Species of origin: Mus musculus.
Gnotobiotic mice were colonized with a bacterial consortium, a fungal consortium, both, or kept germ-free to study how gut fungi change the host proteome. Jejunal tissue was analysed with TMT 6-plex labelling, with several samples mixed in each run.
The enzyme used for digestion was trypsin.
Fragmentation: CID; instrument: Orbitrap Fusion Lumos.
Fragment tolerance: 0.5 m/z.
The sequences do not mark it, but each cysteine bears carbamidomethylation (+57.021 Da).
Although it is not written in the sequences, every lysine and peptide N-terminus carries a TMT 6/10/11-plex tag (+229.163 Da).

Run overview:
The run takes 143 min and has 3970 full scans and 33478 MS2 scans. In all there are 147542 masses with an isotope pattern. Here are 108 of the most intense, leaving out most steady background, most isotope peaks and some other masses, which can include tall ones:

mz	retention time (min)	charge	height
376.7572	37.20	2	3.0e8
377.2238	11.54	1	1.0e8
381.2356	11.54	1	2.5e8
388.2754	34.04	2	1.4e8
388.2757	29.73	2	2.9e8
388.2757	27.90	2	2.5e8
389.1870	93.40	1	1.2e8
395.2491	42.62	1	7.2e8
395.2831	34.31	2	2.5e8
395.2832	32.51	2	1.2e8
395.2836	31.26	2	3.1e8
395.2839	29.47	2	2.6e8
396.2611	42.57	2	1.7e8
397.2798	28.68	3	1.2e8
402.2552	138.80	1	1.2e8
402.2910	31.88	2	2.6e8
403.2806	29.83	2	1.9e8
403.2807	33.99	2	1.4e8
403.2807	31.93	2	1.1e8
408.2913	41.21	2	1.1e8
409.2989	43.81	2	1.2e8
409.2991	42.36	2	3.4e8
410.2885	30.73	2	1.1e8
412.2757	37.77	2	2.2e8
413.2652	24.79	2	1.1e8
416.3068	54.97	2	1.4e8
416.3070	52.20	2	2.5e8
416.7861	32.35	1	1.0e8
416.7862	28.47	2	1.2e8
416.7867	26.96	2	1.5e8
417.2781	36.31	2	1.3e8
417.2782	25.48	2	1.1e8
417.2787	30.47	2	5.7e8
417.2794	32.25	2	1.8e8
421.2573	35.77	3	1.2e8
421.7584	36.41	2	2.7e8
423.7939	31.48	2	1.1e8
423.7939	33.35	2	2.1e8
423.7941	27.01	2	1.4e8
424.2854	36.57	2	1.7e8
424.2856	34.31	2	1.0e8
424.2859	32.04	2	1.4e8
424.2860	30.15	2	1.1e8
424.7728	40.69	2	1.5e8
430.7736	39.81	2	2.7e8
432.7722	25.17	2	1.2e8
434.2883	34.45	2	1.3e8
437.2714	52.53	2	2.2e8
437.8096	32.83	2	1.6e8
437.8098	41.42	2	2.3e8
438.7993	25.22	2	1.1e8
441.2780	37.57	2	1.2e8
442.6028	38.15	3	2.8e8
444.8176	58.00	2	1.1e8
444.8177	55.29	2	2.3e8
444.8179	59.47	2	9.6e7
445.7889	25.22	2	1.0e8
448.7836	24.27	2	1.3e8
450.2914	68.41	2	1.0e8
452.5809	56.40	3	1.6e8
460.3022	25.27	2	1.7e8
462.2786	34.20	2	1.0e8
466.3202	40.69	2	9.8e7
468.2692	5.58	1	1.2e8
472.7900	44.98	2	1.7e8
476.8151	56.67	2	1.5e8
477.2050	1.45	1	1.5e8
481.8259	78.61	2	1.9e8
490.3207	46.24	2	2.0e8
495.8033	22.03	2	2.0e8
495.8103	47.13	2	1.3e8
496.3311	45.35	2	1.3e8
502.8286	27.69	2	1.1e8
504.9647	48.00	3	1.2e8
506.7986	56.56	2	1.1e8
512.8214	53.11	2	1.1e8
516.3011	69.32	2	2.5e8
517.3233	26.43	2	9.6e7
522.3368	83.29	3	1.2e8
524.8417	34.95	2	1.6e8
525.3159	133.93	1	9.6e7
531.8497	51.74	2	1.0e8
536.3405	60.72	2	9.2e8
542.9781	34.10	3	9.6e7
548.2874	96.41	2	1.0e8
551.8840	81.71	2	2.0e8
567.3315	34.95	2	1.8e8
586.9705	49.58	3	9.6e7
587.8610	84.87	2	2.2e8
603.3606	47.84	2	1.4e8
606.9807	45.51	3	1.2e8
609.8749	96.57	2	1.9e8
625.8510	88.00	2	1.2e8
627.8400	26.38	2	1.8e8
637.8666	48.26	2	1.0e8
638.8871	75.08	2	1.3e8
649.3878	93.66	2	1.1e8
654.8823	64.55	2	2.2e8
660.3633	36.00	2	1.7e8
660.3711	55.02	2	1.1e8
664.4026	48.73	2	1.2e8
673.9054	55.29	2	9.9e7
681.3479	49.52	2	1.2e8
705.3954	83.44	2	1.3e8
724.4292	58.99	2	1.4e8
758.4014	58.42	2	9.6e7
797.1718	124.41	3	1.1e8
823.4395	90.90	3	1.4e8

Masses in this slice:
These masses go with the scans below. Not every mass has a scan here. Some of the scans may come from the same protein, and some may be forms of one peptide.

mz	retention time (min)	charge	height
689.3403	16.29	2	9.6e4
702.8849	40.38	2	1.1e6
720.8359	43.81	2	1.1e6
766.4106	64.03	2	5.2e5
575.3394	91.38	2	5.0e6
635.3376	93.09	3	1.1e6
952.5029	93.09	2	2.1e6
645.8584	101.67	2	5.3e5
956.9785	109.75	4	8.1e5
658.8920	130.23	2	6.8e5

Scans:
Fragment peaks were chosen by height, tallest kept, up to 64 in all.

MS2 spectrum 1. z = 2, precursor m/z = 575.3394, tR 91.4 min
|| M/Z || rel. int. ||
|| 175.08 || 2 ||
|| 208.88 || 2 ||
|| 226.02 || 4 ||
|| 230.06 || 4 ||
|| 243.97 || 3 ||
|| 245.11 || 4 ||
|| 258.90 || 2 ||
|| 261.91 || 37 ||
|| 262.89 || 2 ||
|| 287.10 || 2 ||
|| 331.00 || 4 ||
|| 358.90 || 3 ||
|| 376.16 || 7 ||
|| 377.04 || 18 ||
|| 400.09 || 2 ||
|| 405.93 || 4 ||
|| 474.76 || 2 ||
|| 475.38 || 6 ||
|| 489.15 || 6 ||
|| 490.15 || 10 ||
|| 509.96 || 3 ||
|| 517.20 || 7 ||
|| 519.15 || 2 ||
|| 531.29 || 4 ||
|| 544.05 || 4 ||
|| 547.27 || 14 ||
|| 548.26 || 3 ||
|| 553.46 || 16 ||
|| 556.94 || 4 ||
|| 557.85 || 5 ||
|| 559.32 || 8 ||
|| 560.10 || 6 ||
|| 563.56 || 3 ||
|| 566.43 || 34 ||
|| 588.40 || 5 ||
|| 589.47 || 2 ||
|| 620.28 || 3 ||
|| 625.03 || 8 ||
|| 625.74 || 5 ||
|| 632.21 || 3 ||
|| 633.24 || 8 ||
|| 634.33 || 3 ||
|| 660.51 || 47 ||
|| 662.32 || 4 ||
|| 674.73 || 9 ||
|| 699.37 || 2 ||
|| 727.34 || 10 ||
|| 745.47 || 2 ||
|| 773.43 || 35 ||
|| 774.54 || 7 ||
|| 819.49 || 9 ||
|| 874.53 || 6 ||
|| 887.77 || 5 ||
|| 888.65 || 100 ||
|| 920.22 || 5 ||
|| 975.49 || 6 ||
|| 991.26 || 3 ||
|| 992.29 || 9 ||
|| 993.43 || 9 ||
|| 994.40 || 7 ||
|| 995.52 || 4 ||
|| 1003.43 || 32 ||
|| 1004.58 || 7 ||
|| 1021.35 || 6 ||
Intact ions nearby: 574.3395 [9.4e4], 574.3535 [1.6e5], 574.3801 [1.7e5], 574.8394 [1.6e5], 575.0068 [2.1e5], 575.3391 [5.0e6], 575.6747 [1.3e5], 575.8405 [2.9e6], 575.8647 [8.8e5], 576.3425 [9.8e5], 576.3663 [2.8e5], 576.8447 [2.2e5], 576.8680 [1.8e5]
Match: no reliable match

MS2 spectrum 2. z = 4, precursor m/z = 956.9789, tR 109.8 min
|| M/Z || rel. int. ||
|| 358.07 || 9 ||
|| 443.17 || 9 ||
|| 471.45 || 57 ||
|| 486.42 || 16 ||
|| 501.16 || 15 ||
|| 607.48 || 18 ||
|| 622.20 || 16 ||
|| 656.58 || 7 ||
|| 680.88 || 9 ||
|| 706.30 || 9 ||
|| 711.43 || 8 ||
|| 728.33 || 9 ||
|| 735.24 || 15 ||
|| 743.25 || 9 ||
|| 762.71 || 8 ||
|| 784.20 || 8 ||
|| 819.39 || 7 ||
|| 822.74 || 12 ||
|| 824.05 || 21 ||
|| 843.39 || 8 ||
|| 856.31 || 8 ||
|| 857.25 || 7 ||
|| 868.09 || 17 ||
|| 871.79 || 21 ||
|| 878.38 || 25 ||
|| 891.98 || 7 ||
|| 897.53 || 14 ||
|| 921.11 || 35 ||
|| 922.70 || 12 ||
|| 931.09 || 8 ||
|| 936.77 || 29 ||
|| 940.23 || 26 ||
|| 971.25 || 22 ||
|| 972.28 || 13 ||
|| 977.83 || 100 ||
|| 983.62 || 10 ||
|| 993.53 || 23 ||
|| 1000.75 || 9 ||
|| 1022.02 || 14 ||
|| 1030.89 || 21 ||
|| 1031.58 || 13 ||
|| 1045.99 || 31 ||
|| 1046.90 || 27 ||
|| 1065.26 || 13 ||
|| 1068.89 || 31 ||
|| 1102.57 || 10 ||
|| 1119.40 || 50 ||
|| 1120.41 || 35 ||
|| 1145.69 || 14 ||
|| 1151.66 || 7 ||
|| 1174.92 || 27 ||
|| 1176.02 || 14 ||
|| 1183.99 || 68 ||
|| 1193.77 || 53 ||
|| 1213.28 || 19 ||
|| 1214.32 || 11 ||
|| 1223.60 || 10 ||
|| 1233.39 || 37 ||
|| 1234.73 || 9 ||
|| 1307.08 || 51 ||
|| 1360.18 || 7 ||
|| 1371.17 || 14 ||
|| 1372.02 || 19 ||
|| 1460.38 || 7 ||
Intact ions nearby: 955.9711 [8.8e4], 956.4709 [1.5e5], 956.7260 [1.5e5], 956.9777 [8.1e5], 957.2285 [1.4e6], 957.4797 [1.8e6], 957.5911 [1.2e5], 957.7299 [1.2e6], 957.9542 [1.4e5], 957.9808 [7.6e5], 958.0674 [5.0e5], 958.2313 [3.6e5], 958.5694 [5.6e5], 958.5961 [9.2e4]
Match: no peptide assigned

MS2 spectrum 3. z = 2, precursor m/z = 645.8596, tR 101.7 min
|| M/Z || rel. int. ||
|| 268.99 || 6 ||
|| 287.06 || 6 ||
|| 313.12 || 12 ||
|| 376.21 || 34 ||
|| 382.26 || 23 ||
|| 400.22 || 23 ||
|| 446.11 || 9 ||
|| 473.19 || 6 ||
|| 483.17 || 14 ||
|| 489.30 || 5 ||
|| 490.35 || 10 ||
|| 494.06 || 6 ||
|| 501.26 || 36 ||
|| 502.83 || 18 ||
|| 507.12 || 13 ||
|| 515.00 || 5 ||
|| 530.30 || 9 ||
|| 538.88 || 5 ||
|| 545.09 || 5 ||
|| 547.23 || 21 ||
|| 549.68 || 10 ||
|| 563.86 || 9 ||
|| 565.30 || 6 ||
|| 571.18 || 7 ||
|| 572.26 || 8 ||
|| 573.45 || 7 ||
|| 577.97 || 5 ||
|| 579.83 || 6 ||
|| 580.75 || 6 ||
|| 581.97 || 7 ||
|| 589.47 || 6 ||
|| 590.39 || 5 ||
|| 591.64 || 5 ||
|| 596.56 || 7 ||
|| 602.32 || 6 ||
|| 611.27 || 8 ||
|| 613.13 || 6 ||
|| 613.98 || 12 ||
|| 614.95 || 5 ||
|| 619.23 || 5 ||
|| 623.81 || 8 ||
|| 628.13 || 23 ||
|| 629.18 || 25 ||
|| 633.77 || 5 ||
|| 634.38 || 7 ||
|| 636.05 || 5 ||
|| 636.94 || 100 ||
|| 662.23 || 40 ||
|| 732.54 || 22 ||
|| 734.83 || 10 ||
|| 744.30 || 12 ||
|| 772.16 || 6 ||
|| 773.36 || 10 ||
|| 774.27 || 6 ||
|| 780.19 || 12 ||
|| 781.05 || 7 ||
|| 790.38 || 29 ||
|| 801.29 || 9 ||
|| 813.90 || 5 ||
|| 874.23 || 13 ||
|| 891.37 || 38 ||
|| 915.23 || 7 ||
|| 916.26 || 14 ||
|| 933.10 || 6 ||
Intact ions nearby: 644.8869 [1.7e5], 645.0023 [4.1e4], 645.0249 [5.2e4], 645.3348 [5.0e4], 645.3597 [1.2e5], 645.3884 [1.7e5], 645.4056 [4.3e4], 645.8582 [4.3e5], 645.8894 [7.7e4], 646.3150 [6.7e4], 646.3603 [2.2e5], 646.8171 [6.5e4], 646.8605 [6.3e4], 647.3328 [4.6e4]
Match: none found

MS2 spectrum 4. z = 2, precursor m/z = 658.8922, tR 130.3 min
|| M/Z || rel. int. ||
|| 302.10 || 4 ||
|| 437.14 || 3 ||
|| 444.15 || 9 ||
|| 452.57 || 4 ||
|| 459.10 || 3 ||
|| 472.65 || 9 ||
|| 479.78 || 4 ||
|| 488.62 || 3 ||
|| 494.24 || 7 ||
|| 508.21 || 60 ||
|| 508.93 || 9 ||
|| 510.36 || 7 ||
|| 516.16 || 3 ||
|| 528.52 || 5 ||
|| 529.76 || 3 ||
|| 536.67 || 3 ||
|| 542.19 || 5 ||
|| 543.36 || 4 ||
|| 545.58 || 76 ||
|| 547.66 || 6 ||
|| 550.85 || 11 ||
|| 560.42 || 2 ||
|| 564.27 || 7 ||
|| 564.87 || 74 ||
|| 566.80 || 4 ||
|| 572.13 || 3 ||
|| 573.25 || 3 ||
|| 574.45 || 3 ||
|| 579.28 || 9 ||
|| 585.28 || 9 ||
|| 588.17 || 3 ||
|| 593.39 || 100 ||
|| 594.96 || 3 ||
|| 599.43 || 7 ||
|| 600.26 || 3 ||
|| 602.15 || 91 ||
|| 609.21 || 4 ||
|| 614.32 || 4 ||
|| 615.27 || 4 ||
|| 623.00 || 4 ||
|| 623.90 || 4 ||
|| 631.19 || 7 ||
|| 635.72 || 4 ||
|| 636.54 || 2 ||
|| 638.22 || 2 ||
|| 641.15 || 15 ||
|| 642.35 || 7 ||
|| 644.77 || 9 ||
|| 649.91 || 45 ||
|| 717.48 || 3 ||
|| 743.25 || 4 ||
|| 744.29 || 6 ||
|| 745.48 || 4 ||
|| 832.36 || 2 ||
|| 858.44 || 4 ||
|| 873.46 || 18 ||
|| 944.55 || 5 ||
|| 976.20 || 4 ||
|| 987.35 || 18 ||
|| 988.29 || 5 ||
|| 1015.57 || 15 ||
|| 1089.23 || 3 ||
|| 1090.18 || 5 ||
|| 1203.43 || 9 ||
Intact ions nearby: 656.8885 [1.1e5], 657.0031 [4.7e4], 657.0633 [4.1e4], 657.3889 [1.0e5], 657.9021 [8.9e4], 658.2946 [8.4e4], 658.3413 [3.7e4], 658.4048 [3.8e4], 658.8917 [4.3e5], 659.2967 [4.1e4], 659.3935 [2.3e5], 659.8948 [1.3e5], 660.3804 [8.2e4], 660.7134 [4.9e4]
Match: STWLGVAALGL [80%]
From: Mitochondrial amidoxime reducing component 2 (Mtarc2, Q922Q1) (or a close relative), if the peptide is right
Matched peaks:
| m/z | ion |
|---|---|
| 302.10 | y3 |
| 444.15 | y5 |
| 649.91 | p-H2O++ |
| 717.48 | b4 |
| 873.46 | b6 |
| 944.55 | b7 |
| 1015.57 | b8 |

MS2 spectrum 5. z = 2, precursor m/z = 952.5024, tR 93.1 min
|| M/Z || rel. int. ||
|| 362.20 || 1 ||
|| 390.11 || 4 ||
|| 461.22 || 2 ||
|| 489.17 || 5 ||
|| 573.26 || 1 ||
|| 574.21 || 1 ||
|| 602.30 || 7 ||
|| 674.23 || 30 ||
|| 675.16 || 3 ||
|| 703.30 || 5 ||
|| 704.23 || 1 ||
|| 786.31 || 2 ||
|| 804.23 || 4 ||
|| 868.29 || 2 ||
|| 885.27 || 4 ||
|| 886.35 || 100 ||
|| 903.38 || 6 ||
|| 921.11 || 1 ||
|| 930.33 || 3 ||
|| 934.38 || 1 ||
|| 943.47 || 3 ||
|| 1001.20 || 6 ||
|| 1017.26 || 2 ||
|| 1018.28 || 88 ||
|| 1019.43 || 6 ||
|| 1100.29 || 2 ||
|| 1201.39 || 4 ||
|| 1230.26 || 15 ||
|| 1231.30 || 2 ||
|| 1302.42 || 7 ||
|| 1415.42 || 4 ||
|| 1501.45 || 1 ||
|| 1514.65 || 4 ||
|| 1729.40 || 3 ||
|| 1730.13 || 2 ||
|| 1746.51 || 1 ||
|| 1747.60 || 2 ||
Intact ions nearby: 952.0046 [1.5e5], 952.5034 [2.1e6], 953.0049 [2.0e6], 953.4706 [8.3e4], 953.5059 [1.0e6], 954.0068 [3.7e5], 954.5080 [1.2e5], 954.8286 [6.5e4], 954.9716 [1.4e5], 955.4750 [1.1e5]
Match: CVLTTVDPDTGIIDR [99%]
From: Mitochondrial amidoxime reducing component 2 (Mtarc2, Q922Q1)
Matched peaks:
| m/z | ion |
|---|---|
| 390.11 | b1 |
| 489.17 | b2 |
| 573.26 | y5 |
| 602.30 | b3 |
| 674.23 | y6 |
| 703.30 | b4 |
| 704.23 | b4 iso1 |
| 786.31 | b5-H2O |
| 804.23 | b5 |
| 868.29 | y8-H2O |
| 885.27 | b6-H2O |
| 886.35 | y8 |
| 903.38 | b6 |
| 943.47 | p-H2O++ |
| 1001.20 | y9 |
| 1018.28 | b7 |
| 1019.43 | b7 iso1 |
| 1100.29 | y10 |
| 1201.39 | y11 |
| 1230.26 | b9 |
| 1231.30 | b9 iso1 |
| 1302.42 | y12 |
| 1415.42 | y13 |
| 1514.65 | y14 |

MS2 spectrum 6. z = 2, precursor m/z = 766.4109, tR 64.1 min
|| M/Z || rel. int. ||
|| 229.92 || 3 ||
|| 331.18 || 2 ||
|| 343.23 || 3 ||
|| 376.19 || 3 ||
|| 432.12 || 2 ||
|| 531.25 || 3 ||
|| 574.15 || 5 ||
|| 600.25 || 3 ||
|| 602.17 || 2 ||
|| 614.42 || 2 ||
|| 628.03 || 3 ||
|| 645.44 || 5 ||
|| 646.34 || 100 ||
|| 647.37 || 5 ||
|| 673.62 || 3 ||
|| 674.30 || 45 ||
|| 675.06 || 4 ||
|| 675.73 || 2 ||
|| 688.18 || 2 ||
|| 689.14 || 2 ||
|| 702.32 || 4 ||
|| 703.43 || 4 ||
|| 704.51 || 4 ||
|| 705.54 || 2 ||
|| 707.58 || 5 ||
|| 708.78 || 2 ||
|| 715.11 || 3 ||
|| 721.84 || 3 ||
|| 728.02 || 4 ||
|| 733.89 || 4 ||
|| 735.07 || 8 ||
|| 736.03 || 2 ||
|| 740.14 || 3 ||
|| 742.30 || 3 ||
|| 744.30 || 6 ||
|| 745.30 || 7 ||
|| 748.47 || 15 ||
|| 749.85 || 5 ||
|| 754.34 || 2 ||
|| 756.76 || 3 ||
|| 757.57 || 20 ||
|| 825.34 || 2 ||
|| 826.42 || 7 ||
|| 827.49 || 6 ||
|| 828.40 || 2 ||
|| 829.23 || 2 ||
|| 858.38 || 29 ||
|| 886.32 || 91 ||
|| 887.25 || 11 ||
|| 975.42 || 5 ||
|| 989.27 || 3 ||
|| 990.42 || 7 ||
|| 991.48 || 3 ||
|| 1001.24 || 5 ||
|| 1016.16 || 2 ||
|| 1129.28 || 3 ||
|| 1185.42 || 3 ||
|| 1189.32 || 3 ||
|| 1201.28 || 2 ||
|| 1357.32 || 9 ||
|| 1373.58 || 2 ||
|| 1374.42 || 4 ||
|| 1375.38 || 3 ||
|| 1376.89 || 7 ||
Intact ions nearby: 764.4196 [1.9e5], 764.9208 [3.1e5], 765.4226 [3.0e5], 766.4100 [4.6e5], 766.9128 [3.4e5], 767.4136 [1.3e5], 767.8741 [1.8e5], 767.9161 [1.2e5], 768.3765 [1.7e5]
Against scan 5, this peptide measures about 372.18 Da lighter. The peaks in common include scan 5's y6, y8 and y9. Shifted by that mass: that scan's b4 to 331.18 (b1 here), b5 to 432.12 (b2 here), b6 to 531.25 (b3 here), b7 to 646.34 (b4 here), b9 to 858.38 (b6 here).
Match: TTVDPDTGIIDR [99%]
From: Mitochondrial amidoxime reducing component 2 (Mtarc2, Q922Q1)
Matched peaks:
| m/z | ion |
|---|---|
| 331.18 | b1 |
| 432.12 | b2 |
| 531.25 | b3 |
| 646.34 | b4 |
| 647.37 | b4 iso1 |
| 674.30 | y6 |
| 757.57 | p-H2O++ |
| 858.38 | b6 |
| 886.32 | y8 |
| 887.25 | y8 iso1 |
| 1001.24 | y9 |
| 1357.32 | b11 |

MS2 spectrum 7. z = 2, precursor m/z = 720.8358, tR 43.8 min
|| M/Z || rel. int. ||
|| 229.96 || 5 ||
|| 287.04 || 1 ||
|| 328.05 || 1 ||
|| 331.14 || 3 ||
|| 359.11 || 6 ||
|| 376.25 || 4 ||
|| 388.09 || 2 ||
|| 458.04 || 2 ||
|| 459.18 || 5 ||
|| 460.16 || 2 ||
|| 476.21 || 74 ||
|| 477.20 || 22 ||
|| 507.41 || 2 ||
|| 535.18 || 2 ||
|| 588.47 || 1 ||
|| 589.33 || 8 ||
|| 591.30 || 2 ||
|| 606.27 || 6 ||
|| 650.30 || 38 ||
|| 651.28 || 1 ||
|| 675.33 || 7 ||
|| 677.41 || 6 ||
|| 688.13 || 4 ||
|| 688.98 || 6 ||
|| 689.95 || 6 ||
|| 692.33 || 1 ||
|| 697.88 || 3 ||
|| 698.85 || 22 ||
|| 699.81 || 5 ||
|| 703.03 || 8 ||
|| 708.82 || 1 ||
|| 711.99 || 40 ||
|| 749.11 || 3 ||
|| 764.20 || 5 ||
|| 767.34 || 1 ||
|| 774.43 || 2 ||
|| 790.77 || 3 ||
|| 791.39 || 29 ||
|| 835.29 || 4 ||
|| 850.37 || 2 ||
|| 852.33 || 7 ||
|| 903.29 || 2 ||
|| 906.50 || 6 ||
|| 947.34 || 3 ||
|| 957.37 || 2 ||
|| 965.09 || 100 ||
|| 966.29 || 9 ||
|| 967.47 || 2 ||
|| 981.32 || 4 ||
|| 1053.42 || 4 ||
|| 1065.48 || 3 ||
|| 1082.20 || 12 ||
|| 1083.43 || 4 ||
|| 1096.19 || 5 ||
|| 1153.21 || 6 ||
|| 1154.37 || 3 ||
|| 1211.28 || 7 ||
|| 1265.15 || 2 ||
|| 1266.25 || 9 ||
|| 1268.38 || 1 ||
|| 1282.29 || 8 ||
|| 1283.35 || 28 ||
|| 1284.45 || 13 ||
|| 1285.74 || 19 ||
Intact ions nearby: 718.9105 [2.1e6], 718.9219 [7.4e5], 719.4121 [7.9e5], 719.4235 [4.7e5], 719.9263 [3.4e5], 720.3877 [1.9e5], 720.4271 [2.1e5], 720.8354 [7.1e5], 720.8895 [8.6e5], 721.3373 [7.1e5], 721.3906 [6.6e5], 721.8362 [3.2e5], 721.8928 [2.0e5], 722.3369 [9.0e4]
Match: ETECTDMGLR [99%]
From: Mitochondrial amidoxime reducing component 2 (Mtarc2, Q922Q1)
Matched peaks:
| m/z | ion |
|---|---|
| 331.14 | a1 |
| 359.11 | b1 |
| 458.04 | y4-H2O |
| 459.18 | y4-NH3 |
| 476.21 | y4 |
| 477.20 | y4 iso1 |
| 589.33 | b3 |
| 711.99 | p-H2O++ |
| 749.11 | b4 |
| 835.29 | y7-NH3 |
| 850.37 | b5 |
| 852.33 | y7 |
| 947.34 | b6-H2O |
| 965.09 | b6 |
| 966.29 | b6 iso1 |
| 981.32 | y8 |
| 1082.20 | y9 |
| 1096.19 | b7 |
| 1153.21 | b8 |
| 1154.37 | b8 iso1 |
| 1266.25 | b9 |

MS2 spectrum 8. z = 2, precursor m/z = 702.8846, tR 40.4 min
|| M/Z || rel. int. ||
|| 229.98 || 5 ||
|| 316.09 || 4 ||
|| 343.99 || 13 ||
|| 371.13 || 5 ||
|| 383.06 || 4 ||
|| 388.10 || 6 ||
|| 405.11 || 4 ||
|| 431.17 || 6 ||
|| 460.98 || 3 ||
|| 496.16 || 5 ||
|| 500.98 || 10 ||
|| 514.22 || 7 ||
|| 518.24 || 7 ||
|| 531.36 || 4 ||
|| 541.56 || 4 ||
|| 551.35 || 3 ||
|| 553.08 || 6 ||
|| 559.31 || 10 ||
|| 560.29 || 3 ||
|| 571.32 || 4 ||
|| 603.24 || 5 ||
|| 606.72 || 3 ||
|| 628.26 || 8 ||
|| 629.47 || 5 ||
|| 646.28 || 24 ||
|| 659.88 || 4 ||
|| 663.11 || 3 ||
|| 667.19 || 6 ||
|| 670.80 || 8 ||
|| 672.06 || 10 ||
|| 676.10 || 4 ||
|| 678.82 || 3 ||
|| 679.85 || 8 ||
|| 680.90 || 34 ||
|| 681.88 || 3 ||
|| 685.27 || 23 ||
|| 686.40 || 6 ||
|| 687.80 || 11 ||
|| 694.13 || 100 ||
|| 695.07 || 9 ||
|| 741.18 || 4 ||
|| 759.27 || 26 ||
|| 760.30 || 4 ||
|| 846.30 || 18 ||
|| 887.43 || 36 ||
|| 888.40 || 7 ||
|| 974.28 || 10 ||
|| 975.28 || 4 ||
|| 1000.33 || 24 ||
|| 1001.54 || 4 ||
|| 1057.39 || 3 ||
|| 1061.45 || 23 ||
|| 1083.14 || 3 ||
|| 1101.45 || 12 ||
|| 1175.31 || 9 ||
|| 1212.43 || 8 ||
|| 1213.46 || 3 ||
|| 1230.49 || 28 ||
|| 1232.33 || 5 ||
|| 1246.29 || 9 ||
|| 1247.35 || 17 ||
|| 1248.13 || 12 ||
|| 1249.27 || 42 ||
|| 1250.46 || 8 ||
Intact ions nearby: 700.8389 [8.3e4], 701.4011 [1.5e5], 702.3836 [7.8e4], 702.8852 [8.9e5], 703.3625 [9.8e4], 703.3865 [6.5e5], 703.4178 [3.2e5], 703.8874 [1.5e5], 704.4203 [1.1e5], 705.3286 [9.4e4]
Match: NSQSLQLTER [99%]
From: Cell adhesion molecule CEACAM1 (Ceacam1, P31809)
Matched peaks:
| m/z | ion |
|---|---|
| 316.09 | a1 |
| 343.99 | b1 |
| 388.10 | y3-NH3 |
| 405.11 | y3 |
| 431.17 | b2 |
| 500.98 | y4-NH3 |
| 518.24 | y4 |
| 559.31 | b3 |
| 560.29 | b3 iso1 |
| 628.26 | b4-H2O or y5-H2O |
| 646.28 | b4 or y5 |
| 694.13 | p-H2O++ |
| 759.27 | y6 or b5 |
| 846.30 | y7 |
| 887.43 | b6 |
| 888.40 | b6 iso1 |
| 974.28 | y8 |
| 975.28 | y8 iso1 |
| 1000.33 | b7 |
| 1061.45 | y9 |
| 1101.45 | b8 |
| 1212.43 | b9-H2O |
| 1230.49 | b9 |

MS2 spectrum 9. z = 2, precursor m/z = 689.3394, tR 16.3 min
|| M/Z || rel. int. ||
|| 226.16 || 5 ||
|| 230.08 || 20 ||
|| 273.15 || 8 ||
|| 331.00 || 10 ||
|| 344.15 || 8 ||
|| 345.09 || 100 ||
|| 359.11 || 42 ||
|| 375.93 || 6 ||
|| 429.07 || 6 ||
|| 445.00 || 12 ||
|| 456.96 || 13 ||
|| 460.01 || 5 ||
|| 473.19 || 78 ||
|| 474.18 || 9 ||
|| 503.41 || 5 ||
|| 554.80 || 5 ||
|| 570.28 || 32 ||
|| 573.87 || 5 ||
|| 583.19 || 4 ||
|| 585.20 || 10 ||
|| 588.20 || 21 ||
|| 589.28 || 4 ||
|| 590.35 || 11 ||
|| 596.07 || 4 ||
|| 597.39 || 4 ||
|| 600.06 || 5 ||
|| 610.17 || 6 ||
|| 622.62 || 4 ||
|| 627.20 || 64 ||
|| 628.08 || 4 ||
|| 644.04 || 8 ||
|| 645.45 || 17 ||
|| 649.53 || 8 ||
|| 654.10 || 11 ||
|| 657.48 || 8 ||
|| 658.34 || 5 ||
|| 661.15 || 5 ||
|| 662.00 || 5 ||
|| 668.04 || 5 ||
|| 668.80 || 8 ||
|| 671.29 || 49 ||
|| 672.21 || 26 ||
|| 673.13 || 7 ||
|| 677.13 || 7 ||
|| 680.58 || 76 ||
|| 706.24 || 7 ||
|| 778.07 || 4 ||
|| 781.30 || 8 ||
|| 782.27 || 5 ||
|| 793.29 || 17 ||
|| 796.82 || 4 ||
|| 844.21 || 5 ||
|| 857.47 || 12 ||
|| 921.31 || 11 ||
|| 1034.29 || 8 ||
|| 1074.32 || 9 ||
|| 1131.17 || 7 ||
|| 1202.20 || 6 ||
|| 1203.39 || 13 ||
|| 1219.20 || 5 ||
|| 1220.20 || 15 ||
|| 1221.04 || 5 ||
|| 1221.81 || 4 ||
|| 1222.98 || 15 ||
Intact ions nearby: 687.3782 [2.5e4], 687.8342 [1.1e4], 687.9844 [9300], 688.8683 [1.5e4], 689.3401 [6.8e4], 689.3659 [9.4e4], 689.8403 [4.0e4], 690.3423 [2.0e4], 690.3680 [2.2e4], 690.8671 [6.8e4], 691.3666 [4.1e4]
Match: NLQSGQGCER [99%]
From: Laminin subunit gamma-1 (Lamc1, P02468)
Matched peaks:
| m/z | ion |
|---|---|
| 344.15 | b1 |
| 429.07 | a2 |
| 456.96 | b2 |
| 585.20 | b3 |
| 654.10 | b4-H2O |
| 680.58 | p-H2O++ |
| 706.24 | y6 |
| 793.29 | y7 |
| 857.47 | b6 |
| 921.31 | y8 |
| 1034.29 | y9 |
| 1074.32 | b8 |
| 1203.39 | b9 |

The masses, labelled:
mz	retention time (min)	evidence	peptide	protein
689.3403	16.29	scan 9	NLQSGQGCER	Lamc1
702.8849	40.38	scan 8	NSQSLQLTER	Ceacam1
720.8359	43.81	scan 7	ETECTDMGLR	Mtarc2
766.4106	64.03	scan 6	TTVDPDTGIIDR	Mtarc2
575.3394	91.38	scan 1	not assigned	-
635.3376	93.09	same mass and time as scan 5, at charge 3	CVLTTVDPDTGIIDR	Mtarc2
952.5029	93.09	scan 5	CVLTTVDPDTGIIDR	Mtarc2
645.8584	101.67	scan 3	not assigned	-
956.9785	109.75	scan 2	not assigned	-
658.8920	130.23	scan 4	STWLGVAALGL (uncertain)	Mtarc2 (or a close relative), if the peptide is right

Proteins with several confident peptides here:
- Scans 5, 6 and 7: 3 peptides of Mitochondrial amidoxime reducing component 2 (Mtarc2, Q922Q1). These scans cover residues 75-84 and 274-288 of its 338 residues. Scan 4 may belong here too.